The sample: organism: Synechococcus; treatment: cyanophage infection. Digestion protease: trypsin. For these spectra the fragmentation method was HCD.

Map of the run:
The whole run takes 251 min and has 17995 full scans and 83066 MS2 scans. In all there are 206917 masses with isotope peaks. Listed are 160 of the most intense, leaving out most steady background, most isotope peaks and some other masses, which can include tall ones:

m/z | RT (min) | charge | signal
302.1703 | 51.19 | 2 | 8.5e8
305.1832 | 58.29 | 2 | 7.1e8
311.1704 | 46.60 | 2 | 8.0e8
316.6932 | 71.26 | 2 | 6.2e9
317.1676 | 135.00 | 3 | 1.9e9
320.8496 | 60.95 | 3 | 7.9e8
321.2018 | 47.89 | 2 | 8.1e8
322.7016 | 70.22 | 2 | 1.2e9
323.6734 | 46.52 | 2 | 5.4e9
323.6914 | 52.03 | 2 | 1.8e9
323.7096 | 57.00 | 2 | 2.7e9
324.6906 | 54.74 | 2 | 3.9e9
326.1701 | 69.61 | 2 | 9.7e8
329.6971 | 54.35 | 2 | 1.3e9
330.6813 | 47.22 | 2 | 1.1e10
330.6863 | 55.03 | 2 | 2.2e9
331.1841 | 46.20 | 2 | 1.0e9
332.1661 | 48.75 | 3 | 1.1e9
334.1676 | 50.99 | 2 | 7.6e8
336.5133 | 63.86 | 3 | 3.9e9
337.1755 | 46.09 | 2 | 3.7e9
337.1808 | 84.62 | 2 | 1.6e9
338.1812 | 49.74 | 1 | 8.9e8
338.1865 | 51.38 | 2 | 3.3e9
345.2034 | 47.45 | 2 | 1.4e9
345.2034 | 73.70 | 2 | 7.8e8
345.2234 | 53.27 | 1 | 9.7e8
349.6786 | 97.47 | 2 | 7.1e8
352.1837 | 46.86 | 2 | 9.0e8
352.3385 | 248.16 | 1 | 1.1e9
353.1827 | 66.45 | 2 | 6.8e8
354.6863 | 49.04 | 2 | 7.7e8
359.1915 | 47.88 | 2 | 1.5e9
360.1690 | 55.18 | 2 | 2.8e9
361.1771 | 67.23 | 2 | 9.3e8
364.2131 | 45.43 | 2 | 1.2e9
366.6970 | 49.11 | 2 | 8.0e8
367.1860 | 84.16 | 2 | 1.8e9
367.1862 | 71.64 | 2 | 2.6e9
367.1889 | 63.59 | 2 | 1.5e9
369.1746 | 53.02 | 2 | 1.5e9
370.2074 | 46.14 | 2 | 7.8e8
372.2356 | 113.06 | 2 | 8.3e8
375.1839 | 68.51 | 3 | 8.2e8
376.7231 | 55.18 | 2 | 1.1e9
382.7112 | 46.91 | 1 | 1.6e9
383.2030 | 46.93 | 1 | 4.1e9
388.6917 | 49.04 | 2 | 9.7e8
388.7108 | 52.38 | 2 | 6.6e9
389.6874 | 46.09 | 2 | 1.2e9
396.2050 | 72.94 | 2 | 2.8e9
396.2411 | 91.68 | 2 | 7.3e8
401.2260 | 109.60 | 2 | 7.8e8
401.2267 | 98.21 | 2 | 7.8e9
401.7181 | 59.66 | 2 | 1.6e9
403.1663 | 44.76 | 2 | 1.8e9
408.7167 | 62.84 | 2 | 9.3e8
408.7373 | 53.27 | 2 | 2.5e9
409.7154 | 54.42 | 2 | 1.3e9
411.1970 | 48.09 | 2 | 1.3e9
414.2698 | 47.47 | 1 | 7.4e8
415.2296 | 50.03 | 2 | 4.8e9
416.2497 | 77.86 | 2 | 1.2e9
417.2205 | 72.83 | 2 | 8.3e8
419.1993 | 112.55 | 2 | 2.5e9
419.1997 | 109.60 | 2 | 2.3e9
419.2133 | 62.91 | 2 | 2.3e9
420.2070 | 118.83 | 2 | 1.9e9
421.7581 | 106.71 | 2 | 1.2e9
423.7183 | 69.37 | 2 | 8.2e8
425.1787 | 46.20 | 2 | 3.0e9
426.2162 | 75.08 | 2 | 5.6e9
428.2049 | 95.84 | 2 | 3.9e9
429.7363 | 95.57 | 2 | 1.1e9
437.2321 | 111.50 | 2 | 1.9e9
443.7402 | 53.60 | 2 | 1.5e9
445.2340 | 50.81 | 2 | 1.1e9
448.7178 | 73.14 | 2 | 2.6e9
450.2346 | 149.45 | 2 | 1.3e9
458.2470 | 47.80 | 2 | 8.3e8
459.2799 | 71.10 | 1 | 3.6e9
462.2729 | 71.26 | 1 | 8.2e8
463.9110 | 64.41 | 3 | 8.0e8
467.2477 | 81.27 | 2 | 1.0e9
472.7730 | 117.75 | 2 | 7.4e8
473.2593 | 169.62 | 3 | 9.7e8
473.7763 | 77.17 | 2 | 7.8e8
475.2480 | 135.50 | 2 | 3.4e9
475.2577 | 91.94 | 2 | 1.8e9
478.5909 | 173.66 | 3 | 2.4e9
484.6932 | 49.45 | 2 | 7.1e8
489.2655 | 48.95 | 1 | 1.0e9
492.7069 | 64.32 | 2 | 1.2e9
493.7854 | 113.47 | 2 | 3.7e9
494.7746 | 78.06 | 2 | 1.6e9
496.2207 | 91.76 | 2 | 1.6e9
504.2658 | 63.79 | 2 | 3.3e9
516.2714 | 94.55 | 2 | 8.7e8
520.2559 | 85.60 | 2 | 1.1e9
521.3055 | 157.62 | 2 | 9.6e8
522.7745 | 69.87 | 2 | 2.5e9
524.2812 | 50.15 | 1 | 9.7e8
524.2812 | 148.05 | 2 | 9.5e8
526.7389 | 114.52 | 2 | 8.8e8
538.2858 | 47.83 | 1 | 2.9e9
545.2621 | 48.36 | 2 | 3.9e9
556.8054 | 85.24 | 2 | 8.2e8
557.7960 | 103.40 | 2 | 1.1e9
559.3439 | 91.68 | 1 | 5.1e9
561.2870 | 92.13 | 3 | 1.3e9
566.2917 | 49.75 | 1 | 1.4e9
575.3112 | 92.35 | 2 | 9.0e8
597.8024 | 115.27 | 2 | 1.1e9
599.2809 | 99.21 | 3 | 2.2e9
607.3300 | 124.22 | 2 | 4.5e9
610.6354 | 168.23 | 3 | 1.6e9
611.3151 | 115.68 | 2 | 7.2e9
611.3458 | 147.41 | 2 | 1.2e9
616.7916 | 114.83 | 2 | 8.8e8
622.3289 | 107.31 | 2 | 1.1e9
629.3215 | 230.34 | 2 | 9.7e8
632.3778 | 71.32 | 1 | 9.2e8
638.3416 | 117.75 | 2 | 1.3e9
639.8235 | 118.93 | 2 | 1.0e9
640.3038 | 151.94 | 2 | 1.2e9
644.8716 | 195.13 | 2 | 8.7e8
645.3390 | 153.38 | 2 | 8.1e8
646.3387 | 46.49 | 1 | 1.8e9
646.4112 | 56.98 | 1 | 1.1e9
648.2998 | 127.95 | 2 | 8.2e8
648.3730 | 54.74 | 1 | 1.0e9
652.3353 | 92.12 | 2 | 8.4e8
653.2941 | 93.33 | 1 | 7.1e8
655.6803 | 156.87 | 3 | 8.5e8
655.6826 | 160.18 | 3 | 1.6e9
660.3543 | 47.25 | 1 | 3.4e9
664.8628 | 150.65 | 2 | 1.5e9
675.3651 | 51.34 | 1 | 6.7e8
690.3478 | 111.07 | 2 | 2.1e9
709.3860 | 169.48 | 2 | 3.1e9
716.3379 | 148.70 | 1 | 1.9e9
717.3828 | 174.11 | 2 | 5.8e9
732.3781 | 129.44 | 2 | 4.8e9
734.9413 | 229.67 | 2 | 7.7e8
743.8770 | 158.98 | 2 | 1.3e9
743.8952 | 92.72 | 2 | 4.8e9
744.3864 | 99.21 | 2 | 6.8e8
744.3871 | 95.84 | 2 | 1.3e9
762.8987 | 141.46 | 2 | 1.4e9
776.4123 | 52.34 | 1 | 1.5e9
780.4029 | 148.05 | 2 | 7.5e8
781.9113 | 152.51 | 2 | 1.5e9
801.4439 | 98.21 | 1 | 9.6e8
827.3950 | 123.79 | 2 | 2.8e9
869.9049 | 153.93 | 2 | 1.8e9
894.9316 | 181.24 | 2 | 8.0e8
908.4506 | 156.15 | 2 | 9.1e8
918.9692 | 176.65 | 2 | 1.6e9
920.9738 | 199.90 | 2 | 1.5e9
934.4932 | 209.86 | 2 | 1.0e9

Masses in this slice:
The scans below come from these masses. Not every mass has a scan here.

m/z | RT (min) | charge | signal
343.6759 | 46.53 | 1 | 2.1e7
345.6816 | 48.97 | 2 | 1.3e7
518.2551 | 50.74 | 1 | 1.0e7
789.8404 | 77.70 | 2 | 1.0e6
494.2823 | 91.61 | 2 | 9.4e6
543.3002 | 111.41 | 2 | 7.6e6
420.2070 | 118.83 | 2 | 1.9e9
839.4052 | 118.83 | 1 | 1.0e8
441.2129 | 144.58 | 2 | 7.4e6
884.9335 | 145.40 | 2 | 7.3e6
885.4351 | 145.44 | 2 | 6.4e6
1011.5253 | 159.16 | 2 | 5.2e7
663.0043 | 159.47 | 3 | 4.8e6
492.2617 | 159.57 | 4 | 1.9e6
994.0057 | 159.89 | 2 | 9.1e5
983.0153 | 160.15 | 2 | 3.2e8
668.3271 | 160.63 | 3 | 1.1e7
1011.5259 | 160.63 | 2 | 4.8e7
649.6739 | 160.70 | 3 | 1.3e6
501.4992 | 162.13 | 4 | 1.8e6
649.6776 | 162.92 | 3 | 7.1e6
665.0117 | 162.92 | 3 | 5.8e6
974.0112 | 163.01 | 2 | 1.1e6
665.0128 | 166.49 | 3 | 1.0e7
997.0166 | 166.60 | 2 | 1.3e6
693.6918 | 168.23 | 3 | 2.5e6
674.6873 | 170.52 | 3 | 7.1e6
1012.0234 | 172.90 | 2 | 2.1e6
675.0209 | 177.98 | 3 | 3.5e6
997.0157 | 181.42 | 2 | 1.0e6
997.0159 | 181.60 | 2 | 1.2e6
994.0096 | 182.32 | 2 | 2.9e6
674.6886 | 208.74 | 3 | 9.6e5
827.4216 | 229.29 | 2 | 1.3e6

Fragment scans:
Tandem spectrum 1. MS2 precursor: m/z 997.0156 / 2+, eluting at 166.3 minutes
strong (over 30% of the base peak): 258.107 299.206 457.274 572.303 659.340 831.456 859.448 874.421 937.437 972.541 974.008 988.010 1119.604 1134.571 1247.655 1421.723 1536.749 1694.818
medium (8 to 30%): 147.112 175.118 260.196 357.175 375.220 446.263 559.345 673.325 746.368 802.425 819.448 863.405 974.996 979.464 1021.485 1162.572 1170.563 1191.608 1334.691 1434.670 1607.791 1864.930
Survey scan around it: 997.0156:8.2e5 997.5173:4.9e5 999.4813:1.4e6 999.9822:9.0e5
Putative peptide: KAVSADSSGAFIGGGELAS[Formyl]LK
Confidence: fairly high
Competing matches: none in contention
Matched peaks: 147.11: y1 | 260.20: y2 | 375.22: y3 | 446.26: y4 | 559.35: y5 | 802.43: y8 | 859.45: y9 | 972.54: y10 | 1119.60: y11 | 1247.66: y13 | 1334.69: y14 | 1421.72: y15 | 1536.75: y16 | 1607.79: y17 | 1694.82: y18 | 1864.93: y20 | 299.21: b3 | 457.27: b5 | 572.30: b6 | 659.34: b7 | 746.37: b8 | 874.42: b10 | 1021.49: b11 | 1134.57: b12 | 1191.61: b13 | 1434.67: b16 | 988.01: precursor-18^2 | 357.18: internal-GGEL

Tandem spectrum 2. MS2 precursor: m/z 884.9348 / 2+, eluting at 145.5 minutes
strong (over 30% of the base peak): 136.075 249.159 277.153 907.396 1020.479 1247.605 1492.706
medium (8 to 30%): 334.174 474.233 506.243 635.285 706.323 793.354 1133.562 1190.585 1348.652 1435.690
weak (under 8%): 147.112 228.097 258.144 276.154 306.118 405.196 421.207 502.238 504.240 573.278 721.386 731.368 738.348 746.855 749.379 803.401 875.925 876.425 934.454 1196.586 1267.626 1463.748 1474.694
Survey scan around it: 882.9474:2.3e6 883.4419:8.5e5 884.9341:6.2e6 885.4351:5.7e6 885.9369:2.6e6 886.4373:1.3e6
Putative peptide: YLGSTGGLLNSAETEEK
Confidence: high
Competing matches: none in contention
Matched peaks: 147.11: y1 | 276.15: y2 | 405.20: y3 | 506.24: y4 | 635.29: y5 | 706.32: y6 | 793.35: y7 | 907.40: y8 | 1020.48: y9 | 1133.56: y10 | 1190.59: y11 | 1247.61: y12 | 1348.65: y13 | 1435.69: y14 | 1492.71: y15 | 746.86: y15^2 | 803.40: y16^2 | 277.15: b2 | 334.17: b3 | 421.21: b4 | 749.38: b8 | 258.14: y2-18 | 1474.69: y15-18 | 738.35: y15-17^2 | 504.24: b5-18 | 731.37: b8-18 | 249.16: a2 | 721.39: a8 | 875.93: precursor-18^2 | 136.08: Imm-Y | 876.43: precursor-18^2 iso1

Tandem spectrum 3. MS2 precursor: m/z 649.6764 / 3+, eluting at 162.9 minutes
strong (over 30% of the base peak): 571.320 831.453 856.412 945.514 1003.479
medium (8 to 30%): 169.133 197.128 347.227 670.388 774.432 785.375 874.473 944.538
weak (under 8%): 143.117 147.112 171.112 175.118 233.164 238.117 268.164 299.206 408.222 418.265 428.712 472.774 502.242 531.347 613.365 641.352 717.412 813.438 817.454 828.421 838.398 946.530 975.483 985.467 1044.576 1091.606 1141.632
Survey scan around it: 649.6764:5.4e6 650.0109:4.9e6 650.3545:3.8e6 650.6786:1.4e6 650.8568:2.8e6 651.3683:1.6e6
Putative peptide: KAVSAD[Dehydrated]SSGAFIGGGELASLK
Confidence: very low
Competing matches: KAVS[Dehydrated]ADSSGAFIGGGELASLK (very low); KAVSADS[Dehydrated]SGAFIGGGELASLK (very low); KAVSADSS[Dehydrated]GAFIGGGELASLK (very low)
Matched peaks under the best match: 147.11: y1 | 347.23: y3 | 418.27: y4 | 531.35: y5 | 717.41: y7 | 774.43: y8 | 831.45: y9 | 944.54: y10 | 472.77: y10^2 | 1091.61: y11 | 299.21: b3 | 785.38: b9 | 856.41: b10 | 428.71: b10^2 | 1003.48: b11 | 502.24: b11^2 | 813.44: y9-18 | 838.40: b10-18 | 985.47: b11-18 | 828.42: a10 | 975.48: a11 | 143.12: internal-AV-28 | 171.11: internal-AV

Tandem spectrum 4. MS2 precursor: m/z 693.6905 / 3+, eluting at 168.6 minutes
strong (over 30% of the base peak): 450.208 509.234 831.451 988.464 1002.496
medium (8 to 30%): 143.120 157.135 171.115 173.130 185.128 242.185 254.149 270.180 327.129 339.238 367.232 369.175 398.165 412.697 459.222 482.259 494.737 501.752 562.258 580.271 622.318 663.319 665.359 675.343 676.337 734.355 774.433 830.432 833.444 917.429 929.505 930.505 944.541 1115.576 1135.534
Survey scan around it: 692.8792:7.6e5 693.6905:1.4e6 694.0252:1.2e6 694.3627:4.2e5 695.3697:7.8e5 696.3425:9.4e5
Putative peptide: K[Glutaryl]AVSADSSGAFIGGGELASLK
Confidence: very low
Competing matches: none in contention
Matched peaks: 774.43: y8 | 831.45: y9 | 944.54: y10 | 917.43: b9 | 459.22: b9^2 | 988.46: b10 | 494.74: b10^2 | 1135.53: b11 | 482.26: b4-18 | 450.21: b9-18^2

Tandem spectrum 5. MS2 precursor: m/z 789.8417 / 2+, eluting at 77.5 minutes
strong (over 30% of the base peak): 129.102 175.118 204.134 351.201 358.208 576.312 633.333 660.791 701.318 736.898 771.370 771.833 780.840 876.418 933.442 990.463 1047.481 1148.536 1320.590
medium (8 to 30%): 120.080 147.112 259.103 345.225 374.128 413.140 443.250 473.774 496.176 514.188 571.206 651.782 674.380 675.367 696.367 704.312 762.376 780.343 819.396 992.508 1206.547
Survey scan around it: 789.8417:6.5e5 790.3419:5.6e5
Putative peptide: no confident match

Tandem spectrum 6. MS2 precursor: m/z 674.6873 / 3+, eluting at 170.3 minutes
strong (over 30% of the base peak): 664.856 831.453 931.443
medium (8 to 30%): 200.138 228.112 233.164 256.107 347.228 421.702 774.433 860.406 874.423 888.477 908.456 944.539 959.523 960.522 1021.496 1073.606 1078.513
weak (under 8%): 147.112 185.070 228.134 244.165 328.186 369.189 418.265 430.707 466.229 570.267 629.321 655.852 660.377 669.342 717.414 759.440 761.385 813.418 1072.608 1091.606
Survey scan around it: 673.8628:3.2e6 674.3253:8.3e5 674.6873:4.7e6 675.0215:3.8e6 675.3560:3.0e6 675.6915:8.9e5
Putative peptide: KAVSAD[Carbamidomethyl]SSGAFIGGGELASLK
Confidence: very low
Competing matches: K[Carbamidomethyl]AVSADSSGAFIGGGELASLK (very low); [Carbamidomethyl]-KAVSADSSGAFIGGGELASLK (very low)
Matched peaks under the best match: 147.11: y1 | 347.23: y3 | 418.27: y4 | 717.41: y7 | 774.43: y8 | 831.45: y9 | 944.54: y10 | 1091.61: y11 | 200.14: b2 | 629.32: b6 | 860.41: b9 | 430.71: b9^2 | 931.44: b10 | 466.23: b10^2 | 1078.51: b11 | 421.70: b9-18^2 | 228.13: internal-IGG

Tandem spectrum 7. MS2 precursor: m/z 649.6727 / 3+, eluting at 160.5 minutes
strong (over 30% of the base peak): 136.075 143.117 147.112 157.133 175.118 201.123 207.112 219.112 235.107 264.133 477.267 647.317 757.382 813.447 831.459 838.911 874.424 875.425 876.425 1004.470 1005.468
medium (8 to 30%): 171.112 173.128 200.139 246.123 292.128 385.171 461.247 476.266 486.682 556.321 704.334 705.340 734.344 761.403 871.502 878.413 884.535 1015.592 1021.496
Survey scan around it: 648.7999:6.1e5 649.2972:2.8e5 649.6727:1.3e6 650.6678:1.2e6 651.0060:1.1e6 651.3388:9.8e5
Putative peptide: none found

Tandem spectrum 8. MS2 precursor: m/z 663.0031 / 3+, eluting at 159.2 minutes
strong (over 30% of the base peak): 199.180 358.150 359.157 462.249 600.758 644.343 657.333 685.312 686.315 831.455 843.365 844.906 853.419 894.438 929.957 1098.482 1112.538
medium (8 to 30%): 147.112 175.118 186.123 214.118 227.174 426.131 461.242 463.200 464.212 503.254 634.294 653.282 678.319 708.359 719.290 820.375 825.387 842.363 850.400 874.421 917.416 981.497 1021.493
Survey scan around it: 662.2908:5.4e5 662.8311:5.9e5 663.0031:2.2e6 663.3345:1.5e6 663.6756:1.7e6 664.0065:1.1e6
Putative peptide: KAVSADSSGAFIGGGELASLK + a sodium ion in place of a proton (+21.982 Da) (site open)
Confidence: low
Competing matches: none in contention
Matched peaks: 147.11: y1 | 708.36: y15^2 | 844.91: y18^2 | 894.44: y19^2 | 929.96: y20^2 | 874.42: b10 | 1021.49: b11 | 657.33: precursor-17^3

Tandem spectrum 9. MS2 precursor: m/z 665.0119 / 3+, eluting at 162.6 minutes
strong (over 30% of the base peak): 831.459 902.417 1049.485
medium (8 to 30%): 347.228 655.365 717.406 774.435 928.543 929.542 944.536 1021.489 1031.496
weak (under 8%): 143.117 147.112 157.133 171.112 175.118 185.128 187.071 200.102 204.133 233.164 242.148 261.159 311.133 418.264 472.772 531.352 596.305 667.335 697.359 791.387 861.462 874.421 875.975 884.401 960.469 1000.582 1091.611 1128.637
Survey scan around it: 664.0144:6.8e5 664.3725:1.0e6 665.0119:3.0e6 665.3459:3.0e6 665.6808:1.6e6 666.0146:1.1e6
Putative peptide: KAVS[Formyl]ADSSGAFIGGGELASLK
Confidence: very low
Competing matches: [Formyl]-KAVSADSSGAFIGGGELASLK (very low); KAVSADS[Formyl]SGAFIGGGELASLK (very low); KAVSADSS[Formyl]GAFIGGGELASLK (very low)
Matched peaks under the best match: 147.11: y1 | 347.23: y3 | 418.26: y4 | 531.35: y5 | 717.41: y7 | 774.44: y8 | 831.46: y9 | 944.54: y10 | 472.77: y10^2 | 1091.61: y11 | 697.36: y15^2 | 902.42: b10 | 1049.49: b11 | 884.40: b10-18 | 874.42: a10 | 1021.49: a11 | 143.12: internal-AV-28 | 157.13: internal-LA-28 | 171.11: internal-AV | 185.13: internal-LA | 187.07: internal-S[Formyl]A | 233.16: internal-FI-28 | 261.16: internal-FI

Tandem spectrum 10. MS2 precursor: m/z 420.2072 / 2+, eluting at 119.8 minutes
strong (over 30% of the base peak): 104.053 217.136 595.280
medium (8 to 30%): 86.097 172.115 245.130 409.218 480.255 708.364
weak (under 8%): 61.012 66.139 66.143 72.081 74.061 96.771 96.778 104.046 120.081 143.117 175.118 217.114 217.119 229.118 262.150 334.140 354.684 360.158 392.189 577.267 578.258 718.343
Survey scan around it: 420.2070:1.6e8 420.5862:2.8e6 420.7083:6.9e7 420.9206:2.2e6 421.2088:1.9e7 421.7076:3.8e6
Putative peptide: MLDAFSR
Confidence: high
Competing matches: none in contention
Matched peaks: 175.12: y1 | 262.15: y2 | 409.22: y3 | 480.26: y4 | 595.28: y5 | 708.36: y6 | 354.68: y6^2 | 245.13: b2 | 360.16: b3 | 578.26: b5 | 392.19: y3-17 | 577.27: y5-18 | 217.14: a2 | 229.12: internal-LD | 334.14: internal-DAF | 86.10: Imm-L/I | 104.05: Imm-M | 120.08: Imm-F

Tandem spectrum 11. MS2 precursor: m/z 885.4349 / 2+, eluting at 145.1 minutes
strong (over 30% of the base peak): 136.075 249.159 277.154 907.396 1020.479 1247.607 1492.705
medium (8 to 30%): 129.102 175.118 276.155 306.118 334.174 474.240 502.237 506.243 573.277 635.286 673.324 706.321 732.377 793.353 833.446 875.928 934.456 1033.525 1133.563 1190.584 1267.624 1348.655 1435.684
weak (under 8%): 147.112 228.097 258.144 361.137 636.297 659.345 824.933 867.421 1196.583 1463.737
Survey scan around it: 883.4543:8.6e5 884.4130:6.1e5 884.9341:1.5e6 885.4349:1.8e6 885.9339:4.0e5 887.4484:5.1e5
Putative peptide: YLGSTGGLLNSAETEEK via the M+1 peak
Confidence: high
Competing matches: none in contention
Matched peaks: 147.11: y1 | 276.16: y2 | 506.24: y4 | 635.29: y5 | 706.32: y6 | 793.35: y7 | 907.40: y8 | 1020.48: y9 | 1133.56: y10 | 1190.58: y11 | 1247.61: y12 | 1348.66: y13 | 1435.68: y14 | 1492.71: y15 | 277.15: b2 | 334.17: b3 | 636.30: b7 | 129.10: y1-18 | 258.14: y2-18 | 249.16: a2 | 875.93: precursor-18^2 | 136.08: Imm-Y

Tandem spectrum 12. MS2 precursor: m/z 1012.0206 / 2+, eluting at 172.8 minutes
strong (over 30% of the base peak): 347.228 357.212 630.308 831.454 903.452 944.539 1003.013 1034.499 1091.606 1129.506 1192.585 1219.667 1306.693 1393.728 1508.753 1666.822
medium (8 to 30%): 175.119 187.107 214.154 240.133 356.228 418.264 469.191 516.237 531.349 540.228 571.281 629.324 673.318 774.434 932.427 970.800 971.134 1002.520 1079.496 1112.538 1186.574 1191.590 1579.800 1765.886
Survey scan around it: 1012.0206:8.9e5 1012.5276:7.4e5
Putative peptide: K[Carboxymethyl]AVSADSSGAFIGGGELASLK
Confidence: medium
Competing matches: [Carboxymethyl]-KAVSADSSGAFIGGGELASLK (very low)
Matched peaks under the best match: 347.23: y3 | 418.26: y4 | 531.35: y5 | 774.43: y8 | 831.45: y9 | 944.54: y10 | 1091.61: y11 | 1219.67: y13 | 1306.69: y14 | 1393.73: y15 | 1508.75: y16 | 1579.80: y17 | 1666.82: y18 | 1765.89: y19 | 357.21: b3 | 630.31: b6 | 932.43: b10 | 1079.50: b11 | 1192.59: b12 | 240.13: b2-18 | 673.32: b15-18^2 | 1003.01: precursor-18^2 | 187.11: internal-VS

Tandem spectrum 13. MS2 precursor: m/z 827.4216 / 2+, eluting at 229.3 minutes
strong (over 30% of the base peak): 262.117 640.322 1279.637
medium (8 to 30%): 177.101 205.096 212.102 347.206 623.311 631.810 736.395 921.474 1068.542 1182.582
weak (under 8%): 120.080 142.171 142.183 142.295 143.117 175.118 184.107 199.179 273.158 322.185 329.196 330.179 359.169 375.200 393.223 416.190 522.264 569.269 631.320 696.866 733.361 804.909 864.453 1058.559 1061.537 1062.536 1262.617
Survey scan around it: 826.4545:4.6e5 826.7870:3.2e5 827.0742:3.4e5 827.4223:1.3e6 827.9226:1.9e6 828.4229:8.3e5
Putative peptide: GFGLPNFGQLTEAFR
Confidence: high
Competing matches: none in contention
Matched peaks: 175.12: y1 | 322.19: y2 | 393.22: y3 | 522.26: y4 | 623.31: y5 | 736.40: y6 | 864.45: y7 | 921.47: y8 | 1068.54: y9 | 1182.58: y10 | 1279.64: y11 | 640.32: y11^2 | 696.87: y12^2 | 205.10: b2 | 262.12: b3 | 375.20: b4 | 733.36: b7 | 1262.62: y11-17 | 631.32: y11-18^2 | 631.81: y11-17^2 | 569.27: b6-17 | 177.10: a2 | 347.21: a4 | 184.11: internal-PN-28 | 212.10: internal-PN | 359.17: internal-PNF | 416.19: internal-PNFG | 120.08: Imm-F

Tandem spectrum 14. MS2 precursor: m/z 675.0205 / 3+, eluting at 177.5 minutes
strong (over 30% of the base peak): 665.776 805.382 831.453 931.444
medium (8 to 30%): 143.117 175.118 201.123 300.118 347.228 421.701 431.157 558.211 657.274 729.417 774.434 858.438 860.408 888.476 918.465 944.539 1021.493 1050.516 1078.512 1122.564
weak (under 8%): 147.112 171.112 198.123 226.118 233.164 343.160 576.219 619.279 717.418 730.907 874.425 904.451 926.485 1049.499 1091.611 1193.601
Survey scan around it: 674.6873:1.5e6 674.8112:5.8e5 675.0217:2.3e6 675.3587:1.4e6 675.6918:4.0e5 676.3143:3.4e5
Putative peptide: K[Carboxymethyl]AVSADSSGAFIGGGELASLK
Confidence: very low
Competing matches: none in contention
Matched peaks: 147.11: y1 | 347.23: y3 | 717.42: y7 | 774.43: y8 | 831.45: y9 | 944.54: y10 | 1091.61: y11 | 201.12: y4-17^2

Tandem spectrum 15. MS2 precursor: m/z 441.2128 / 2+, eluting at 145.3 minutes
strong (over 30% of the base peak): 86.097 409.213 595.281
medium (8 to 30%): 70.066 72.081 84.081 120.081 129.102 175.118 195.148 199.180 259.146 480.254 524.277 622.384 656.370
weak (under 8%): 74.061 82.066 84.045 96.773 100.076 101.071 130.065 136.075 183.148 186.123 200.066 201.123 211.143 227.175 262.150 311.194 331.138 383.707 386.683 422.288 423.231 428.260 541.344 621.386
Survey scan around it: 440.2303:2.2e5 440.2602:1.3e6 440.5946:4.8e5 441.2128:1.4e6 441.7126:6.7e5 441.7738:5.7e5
Against scan 10, the neutral mass is about 42.01 Da heavier. The peaks in common include that scan's y1, y2, y3, y4 and y5.
Putative peptide: [Acetyl]-MLDAFSR
Confidence: high
Competing matches: none in contention
Matched peaks: 175.12: y1 | 262.15: y2 | 409.21: y3 | 480.25: y4 | 595.28: y5 | 259.15: a2 | 86.10: Imm-L/I | 120.08: Imm-F

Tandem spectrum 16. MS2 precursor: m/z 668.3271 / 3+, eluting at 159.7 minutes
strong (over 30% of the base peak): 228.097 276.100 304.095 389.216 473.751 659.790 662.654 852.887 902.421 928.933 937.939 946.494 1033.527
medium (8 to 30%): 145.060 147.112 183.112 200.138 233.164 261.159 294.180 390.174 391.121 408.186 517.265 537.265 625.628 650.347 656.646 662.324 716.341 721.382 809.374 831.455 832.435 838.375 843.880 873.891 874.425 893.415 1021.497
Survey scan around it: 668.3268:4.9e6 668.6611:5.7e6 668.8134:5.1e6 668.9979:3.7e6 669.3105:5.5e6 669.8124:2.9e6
Putative peptide: unknown

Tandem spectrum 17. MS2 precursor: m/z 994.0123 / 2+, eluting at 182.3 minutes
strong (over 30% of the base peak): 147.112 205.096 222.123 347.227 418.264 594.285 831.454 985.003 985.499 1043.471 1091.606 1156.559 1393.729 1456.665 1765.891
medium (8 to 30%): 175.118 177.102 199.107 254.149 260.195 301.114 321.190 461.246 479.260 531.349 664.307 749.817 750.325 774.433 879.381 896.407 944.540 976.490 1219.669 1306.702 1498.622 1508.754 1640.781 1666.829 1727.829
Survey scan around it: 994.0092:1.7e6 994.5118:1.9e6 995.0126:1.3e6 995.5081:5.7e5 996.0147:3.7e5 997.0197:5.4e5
Putative peptide: no reliable match

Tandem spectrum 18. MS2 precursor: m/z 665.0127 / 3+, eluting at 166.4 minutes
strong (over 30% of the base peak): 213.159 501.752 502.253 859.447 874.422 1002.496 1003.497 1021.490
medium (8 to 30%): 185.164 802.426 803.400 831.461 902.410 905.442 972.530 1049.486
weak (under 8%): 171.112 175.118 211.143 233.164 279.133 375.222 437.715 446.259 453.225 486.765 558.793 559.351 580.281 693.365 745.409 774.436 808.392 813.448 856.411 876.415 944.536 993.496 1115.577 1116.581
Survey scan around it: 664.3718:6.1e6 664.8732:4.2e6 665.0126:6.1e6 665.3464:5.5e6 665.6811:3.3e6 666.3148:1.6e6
Putative peptide: KAVSADSSGAFIGGGELAS[Formyl]LK
Confidence: low
Competing matches: none in contention
Matched peaks: 375.22: y3 | 446.26: y4 | 745.41: y7 | 802.43: y8 | 859.45: y9 | 972.53: y10 | 486.77: y10^2 | 874.42: b10 | 437.72: b10^2 | 1021.49: b11 | 856.41: b10-18 | 993.50: a11 | 171.11: internal-AV

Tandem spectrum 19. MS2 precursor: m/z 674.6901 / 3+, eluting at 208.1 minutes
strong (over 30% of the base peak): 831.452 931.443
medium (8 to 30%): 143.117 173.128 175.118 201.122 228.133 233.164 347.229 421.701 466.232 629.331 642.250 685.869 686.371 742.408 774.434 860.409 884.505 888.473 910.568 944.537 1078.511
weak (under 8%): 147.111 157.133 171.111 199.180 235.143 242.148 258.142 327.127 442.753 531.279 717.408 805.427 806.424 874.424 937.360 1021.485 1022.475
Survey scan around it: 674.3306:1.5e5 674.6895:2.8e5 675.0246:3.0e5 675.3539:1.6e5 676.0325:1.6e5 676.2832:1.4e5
Putative peptide: K[Carbamidomethyl]AVSADSSGAFIGGGELASLK
Confidence: very low
Competing matches: [Carbamidomethyl]-KAVSADSSGAFIGGGELASLK (very low); KAVSAD[Carbamidomethyl]SSGAFIGGGELASLK (very low)
Matched peaks under the best match: 147.11: y1 | 347.23: y3 | 717.41: y7 | 774.43: y8 | 831.45: y9 | 944.54: y10 | 629.33: b6 | 860.41: b9 | 931.44: b10 | 466.23: b10^2 | 1078.51: b11 | 201.12: y4-17^2 | 421.70: b9-18^2 | 143.12: internal-AV-28 | 171.11: internal-AV | 228.13: internal-IGG | 258.14: internal-AVS

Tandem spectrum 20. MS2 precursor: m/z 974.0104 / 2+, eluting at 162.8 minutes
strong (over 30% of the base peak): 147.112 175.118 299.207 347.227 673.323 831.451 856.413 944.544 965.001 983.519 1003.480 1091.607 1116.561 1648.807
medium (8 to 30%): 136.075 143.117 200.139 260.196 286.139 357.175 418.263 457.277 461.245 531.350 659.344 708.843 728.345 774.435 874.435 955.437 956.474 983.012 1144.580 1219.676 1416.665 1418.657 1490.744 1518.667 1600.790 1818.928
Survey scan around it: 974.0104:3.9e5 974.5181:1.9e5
Putative peptide: KAVSADSS[Dehydrated]GAFIGGGELASLK
Confidence: low
Competing matches: KAVSAD[Dehydrated]SSGAFIGGGELASLK (very low); KAVSADS[Dehydrated]SGAFIGGGELASLK (very low)
Matched peaks under the best match: 147.11: y1 | 260.20: y2 | 347.23: y3 | 418.26: y4 | 531.35: y5 | 774.44: y8 | 831.45: y9 | 944.54: y10 | 1091.61: y11 | 1219.68: y13 | 1490.74: y16 | 1648.81: y18 | 874.44: y19^2 | 1818.93: y20 | 200.14: b2 | 299.21: b3 | 457.28: b5 | 659.34: b7 | 728.35: b8 | 856.41: b10 | 1003.48: b11 | 1116.56: b12 | 1416.67: b16 | 708.84: b16^2 | 1600.79: b18 | 965.00: precursor-18^2 | 357.18: internal-GGEL

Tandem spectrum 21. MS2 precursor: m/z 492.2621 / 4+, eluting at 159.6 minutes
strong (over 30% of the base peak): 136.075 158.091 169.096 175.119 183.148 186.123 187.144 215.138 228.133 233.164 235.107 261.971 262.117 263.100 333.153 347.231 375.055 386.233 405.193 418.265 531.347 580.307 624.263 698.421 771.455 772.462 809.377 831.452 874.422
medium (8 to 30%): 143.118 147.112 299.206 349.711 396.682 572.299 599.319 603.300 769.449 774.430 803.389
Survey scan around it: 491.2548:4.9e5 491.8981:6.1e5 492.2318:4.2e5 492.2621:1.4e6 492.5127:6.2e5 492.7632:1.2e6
Putative peptide: KAVSADSSGAFIGGGELASLK via the M+1 peak
Confidence: high
Competing matches: none in contention
Matched peaks: 147.11: y1 | 347.23: y3 | 418.27: y4 | 531.35: y5 | 774.43: y8 | 831.45: y9 | 299.21: b3 | 386.23: b4 | 572.30: b6 | 803.39: b9 | 874.42: b10 | 228.13: internal-IGG

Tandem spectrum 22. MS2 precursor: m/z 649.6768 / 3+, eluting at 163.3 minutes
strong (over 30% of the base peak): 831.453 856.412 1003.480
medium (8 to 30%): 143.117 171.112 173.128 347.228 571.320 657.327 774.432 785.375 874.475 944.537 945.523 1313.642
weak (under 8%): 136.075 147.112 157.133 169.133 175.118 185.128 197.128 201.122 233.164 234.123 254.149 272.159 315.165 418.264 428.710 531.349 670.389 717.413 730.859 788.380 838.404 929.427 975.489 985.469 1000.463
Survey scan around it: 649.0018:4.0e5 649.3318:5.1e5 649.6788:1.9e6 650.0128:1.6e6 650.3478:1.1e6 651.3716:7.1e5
Putative peptide: KAVSAD[Dehydrated]SSGAFIGGGELASLK
Confidence: very low
Competing matches: KAVS[Dehydrated]ADSSGAFIGGGELASLK (very low); KAVSADS[Dehydrated]SGAFIGGGELASLK (very low); KAVSADSS[Dehydrated]GAFIGGGELASLK (very low)
Matched peaks under the best match: 147.11: y1 | 347.23: y3 | 418.26: y4 | 531.35: y5 | 717.41: y7 | 774.43: y8 | 831.45: y9 | 944.54: y10 | 785.38: b9 | 856.41: b10 | 428.71: b10^2 | 1003.48: b11 | 201.12: y4-17^2 | 838.40: b10-18 | 985.47: b11-18 | 975.49: a11 | 143.12: internal-AV-28 | 157.13: internal-LA-28 | 171.11: internal-AV | 185.13: internal-LA | 254.15: internal-LAS-18 | 272.16: internal-LAS

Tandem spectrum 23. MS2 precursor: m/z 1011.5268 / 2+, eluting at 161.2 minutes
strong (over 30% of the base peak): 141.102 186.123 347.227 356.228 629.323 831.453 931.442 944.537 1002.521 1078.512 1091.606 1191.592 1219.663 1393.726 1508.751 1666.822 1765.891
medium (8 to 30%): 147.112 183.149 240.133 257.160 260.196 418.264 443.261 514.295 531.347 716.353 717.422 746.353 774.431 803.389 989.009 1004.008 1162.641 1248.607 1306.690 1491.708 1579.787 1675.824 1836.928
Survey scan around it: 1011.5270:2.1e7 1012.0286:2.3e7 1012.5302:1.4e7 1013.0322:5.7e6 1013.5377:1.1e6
Against scan 1, the neutral mass is about 29.02 Da heavier. The peaks in common include that scan's y1 and y2. Shifted by that mass: that scan's y8 to 831.45 (y9 here).
Putative peptide: [Carbamidomethyl]-KAVSADSSGAFIGGGELASLK
Confidence: fairly high
Competing matches: none in contention
Matched peaks: 147.11: y1 | 260.20: y2 | 347.23: y3 | 418.26: y4 | 531.35: y5 | 774.43: y8 | 831.45: y9 | 944.54: y10 | 1091.61: y11 | 1162.64: y12 | 1219.66: y13 | 1306.69: y14 | 1393.73: y15 | 1508.75: y16 | 1579.79: y17 | 1666.82: y18 | 1765.89: y19 | 1836.93: y20 | 186.12: b1 | 257.16: b2 | 356.23: b3 | 443.26: b4 | 514.30: b5 | 629.32: b6 | 716.35: b7 | 803.39: b8 | 931.44: b10 | 1078.51: b11 | 1191.59: b12 | 1248.61: b13 | 1491.71: b16 | 746.35: b16^2 | 1675.82: b18 | 240.13: b2-17 | 1002.52: precursor-18^2

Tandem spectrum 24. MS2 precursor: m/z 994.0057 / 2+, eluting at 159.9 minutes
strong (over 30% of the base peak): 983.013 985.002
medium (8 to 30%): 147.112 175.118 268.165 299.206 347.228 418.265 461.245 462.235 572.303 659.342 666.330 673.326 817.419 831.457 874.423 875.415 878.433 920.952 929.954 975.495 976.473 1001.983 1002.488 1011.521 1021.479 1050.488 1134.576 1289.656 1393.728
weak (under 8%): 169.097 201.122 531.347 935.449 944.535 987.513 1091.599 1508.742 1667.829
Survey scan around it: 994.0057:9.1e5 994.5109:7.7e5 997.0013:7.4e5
Relative to scan 23, this peptide measures about 35.04 Da lighter. The peaks in common include scan 23's y1, y3, y4 and y5.
Putative peptide: KAVSADSSGAFIGGGELASLK with a sodium ion in place of a proton (+21.982 Da) (unlocalised)
Confidence: fairly high
Competing matches: none in contention
Matched peaks: 147.11: y1 | 347.23: y3 | 418.27: y4 | 531.35: y5 | 929.95: y20^2 | 299.21: b3 | 572.30: b6 | 659.34: b7 | 874.42: b10 | 1021.48: b11 | 1134.58: b12 | 920.95: b20^2 | 985.00: precursor-18^2

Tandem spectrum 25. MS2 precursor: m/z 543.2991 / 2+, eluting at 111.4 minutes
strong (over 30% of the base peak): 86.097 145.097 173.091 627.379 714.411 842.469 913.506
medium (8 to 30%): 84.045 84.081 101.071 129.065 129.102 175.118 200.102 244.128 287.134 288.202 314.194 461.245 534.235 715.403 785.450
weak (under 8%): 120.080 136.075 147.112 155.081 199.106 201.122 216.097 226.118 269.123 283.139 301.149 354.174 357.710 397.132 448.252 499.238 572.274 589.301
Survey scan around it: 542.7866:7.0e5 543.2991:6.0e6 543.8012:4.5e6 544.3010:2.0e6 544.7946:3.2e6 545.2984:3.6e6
Putative peptide: TAAGASPIELR
Confidence: fairly high
Competing matches: TAAGASPIEIR (very low)
Matched peaks under the best match: 175.12: y1 | 288.20: y2 | 627.38: y5 | 314.19: y5^2 | 714.41: y6 | 357.71: y6^2 | 785.45: y7 | 842.47: y8 | 913.51: y9 | 173.09: b2 | 244.13: b3 | 301.15: b4 | 448.25: y9-18^2 | 155.08: b2-18 | 226.12: b3-18 | 283.14: b4-18 | 354.17: b5-18 | 145.10: a2 | 101.07: internal-AG-28 | 129.07: internal-AG | 200.10: internal-AAG | 216.10: internal-GAS | 287.13: internal-AGAS | 84.05: Imm-E-18 | 86.10: Imm-L/I

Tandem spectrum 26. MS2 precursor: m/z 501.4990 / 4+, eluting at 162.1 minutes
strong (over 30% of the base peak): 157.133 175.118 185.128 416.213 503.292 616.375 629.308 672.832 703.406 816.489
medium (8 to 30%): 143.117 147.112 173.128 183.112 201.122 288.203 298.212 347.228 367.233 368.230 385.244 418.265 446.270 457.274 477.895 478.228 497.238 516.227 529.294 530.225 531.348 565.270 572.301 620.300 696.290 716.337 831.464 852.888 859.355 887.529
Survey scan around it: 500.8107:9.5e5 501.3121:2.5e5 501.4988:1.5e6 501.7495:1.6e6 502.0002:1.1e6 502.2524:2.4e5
Putative peptide: unknown

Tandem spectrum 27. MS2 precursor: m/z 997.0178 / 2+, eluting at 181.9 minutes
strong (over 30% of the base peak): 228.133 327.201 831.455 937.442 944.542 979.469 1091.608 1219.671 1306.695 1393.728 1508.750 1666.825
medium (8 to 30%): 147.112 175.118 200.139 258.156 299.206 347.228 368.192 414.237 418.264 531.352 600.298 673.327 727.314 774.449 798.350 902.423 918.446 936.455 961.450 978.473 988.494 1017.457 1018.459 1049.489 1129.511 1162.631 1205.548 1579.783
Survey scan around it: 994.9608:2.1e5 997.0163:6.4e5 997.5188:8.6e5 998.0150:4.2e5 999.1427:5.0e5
Against scan 23, this peptide measures about 29.02 Da lighter. The peaks in common include scan 23's y11, y12, y13, y14, y15, y16, y17 and y18. Shifted by that mass: scan 23's b3 to 327.20, b4 to 414.24, b6 to 600.30, b10 to 902.42, b11 to 1049.49.
Putative peptide: K[Formyl]AVSADSSGAFIGGGELASLK
Confidence: fairly high
Competing matches: none in contention
Matched peaks: 147.11: y1 | 347.23: y3 | 418.26: y4 | 531.35: y5 | 831.46: y9 | 944.54: y10 | 1091.61: y11 | 1162.63: y12 | 1219.67: y13 | 1306.70: y14 | 1393.73: y15 | 1508.75: y16 | 1579.78: y17 | 1666.83: y18 | 228.13: b2 | 327.20: b3 | 414.24: b4 | 600.30: b6 | 902.42: b10 | 1049.49: b11 | 200.14: a2 | 299.21: a3 | 988.49: precursor-17^2

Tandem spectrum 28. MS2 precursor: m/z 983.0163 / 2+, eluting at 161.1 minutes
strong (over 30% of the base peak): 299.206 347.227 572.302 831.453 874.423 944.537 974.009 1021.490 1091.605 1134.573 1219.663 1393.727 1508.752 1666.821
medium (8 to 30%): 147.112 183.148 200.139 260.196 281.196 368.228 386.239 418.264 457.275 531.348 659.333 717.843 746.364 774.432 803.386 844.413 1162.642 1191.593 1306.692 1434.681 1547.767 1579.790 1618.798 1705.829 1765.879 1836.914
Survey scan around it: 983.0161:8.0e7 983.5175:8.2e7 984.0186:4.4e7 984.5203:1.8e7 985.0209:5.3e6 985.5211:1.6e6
Against scan 23, this peptide measures about 57.02 Da lighter. Shared peaks include that scan's y13, y14, y15, y16, y17, y18, y19 and y20. Moved by the same mass: that scan's b2 to 200.14, b3 to 299.21, b4 to 386.24, b5 to 457.28, b6 to 572.30.
Putative peptide: KAVSADSSGAFIGGGELASLK
Confidence: high
Competing matches: none in contention
Matched peaks: 147.11: y1 | 260.20: y2 | 347.23: y3 | 418.26: y4 | 531.35: y5 | 774.43: y8 | 831.45: y9 | 944.54: y10 | 1091.61: y11 | 1162.64: y12 | 1219.66: y13 | 1306.69: y14 | 1393.73: y15 | 1508.75: y16 | 1579.79: y17 | 1666.82: y18 | 1765.88: y19 | 1836.91: y20 | 200.14: b2 | 299.21: b3 | 386.24: b4 | 457.28: b5 | 572.30: b6 | 659.33: b7 | 746.36: b8 | 803.39: b9 | 874.42: b10 | 1021.49: b11 | 1134.57: b12 | 1191.59: b13 | 1434.68: b16 | 717.84: b16^2 | 1547.77: b17 | 1618.80: b18 | 1705.83: b19 | 281.20: b3-18 | 368.23: b4-18 | 844.41: b19-18^2 | 974.01: precursor-18^2

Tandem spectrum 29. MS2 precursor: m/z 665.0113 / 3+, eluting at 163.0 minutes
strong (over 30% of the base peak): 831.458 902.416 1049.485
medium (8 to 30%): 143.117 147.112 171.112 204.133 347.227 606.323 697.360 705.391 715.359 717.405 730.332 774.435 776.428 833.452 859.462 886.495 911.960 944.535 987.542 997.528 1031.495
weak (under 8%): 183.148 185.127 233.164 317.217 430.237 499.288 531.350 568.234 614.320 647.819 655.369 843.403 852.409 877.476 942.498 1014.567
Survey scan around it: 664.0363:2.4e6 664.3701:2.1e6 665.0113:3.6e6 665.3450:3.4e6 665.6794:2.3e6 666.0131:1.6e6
Putative peptide: KAVS[Formyl]ADSSGAFIGGGELASLK
Confidence: very low
Competing matches: KAVSADS[Formyl]SGAFIGGGELASLK (very low); KAVSADSS[Formyl]GAFIGGGELASLK (very low)
Matched peaks under the best match: 147.11: y1 | 347.23: y3 | 531.35: y5 | 717.41: y7 | 774.44: y8 | 831.46: y9 | 944.54: y10 | 697.36: y15^2 | 902.42: b10 | 1049.49: b11 | 143.12: internal-AV-28 | 171.11: internal-AV | 185.13: internal-LA

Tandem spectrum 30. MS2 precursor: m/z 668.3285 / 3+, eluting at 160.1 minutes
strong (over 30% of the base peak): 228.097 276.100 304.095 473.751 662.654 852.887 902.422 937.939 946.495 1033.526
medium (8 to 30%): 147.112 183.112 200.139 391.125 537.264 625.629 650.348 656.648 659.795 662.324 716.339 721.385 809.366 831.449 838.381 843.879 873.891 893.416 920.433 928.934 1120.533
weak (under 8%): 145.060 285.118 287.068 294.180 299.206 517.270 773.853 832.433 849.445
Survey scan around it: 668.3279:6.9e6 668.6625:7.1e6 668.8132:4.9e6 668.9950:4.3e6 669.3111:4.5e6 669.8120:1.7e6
Putative peptide: none found

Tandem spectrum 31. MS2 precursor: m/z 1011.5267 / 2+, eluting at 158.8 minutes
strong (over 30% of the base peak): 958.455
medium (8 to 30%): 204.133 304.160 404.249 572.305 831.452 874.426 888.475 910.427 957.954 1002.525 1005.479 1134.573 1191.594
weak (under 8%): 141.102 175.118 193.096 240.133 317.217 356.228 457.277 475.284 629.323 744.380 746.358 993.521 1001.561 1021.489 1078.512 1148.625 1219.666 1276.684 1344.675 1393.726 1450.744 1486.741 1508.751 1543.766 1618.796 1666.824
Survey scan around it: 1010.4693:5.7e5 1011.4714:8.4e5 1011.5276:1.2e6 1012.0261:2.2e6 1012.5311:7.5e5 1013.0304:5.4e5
Putative peptide: no reliable match

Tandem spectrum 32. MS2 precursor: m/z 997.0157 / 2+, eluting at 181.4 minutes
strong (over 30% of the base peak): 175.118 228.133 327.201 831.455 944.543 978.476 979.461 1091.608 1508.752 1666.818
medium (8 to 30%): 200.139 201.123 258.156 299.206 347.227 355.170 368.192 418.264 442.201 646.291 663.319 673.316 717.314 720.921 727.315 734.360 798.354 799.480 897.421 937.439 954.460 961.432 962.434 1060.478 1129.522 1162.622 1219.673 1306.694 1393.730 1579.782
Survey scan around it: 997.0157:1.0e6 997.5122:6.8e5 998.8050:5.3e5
The same precursor as scan 27 and at about the same time. The peaks in common include that scan's y10, y11, y13, y14, y15, y16, y17 and y18.
Putative peptide: K[Formyl]AVSADSSGAFIGGGELASLK
Confidence: fairly high
Competing matches: none in contention
Matched peaks: 347.23: y3 | 418.26: y4 | 831.46: y9 | 944.54: y10 | 1091.61: y11 | 1219.67: y13 | 1306.69: y14 | 1393.73: y15 | 1508.75: y16 | 1579.78: y17 | 1666.82: y18 | 228.13: b2 | 327.20: b3 | 200.14: a2 | 299.21: a3 | 201.12: internal-SL

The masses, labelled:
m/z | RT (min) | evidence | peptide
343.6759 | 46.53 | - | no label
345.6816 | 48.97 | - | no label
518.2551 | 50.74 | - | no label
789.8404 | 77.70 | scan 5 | no label
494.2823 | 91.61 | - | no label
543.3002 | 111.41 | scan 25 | TAAGASPIELR
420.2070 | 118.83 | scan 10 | MLDAFSR
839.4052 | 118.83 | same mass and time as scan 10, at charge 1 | MLDAFSR
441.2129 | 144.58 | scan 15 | [Acetyl]-MLDAFSR
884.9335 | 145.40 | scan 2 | YLGSTGGLLNSAETEEK
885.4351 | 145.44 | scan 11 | YLGSTGGLLNSAETEEK via the M+1 peak
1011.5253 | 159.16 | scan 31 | no label
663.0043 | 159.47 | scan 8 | KAVSADSSGAFIGGGELASLK + a sodium ion in place of a proton (+21.982 Da) (site open) (only a guess)
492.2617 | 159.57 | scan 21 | KAVSADSSGAFIGGGELASLK via the M+1 peak
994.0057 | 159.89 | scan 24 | KAVSADSSGAFIGGGELASLK with a sodium ion in place of a proton (+21.982 Da) (unlocalised)
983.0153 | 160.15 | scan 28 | KAVSADSSGAFIGGGELASLK
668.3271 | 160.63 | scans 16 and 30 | no label
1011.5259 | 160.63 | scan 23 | [Carbamidomethyl]-KAVSADSSGAFIGGGELASLK
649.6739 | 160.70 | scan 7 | no label
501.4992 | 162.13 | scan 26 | no label
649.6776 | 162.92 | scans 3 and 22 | KAVSAD[Dehydrated]SSGAFIGGGELASLK (site uncertain)
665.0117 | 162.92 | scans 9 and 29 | KAVS[Formyl]ADSSGAFIGGGELASLK (only a guess)
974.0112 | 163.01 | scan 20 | KAVSADSS[Dehydrated]GAFIGGGELASLK (site uncertain)
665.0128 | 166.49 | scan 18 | KAVSADSSGAFIGGGELAS[Formyl]LK (only a guess)
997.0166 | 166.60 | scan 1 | KAVSADSSGAFIGGGELAS[Formyl]LK
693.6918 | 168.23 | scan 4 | K[Glutaryl]AVSADSSGAFIGGGELASLK (only a guess)
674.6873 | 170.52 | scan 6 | KAVSAD[Carbamidomethyl]SSGAFIGGGELASLK (only a guess)
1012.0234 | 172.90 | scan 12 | K[Carboxymethyl]AVSADSSGAFIGGGELASLK (uncertain)
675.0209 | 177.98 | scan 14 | K[Carboxymethyl]AVSADSSGAFIGGGELASLK (only a guess)
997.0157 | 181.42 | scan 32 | K[Formyl]AVSADSSGAFIGGGELASLK
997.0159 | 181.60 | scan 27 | K[Formyl]AVSADSSGAFIGGGELASLK
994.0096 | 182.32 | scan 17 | no label
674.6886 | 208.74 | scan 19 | K[Carbamidomethyl]AVSADSSGAFIGGGELASLK (only a guess)
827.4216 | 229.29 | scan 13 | GFGLPNFGQLTEAFR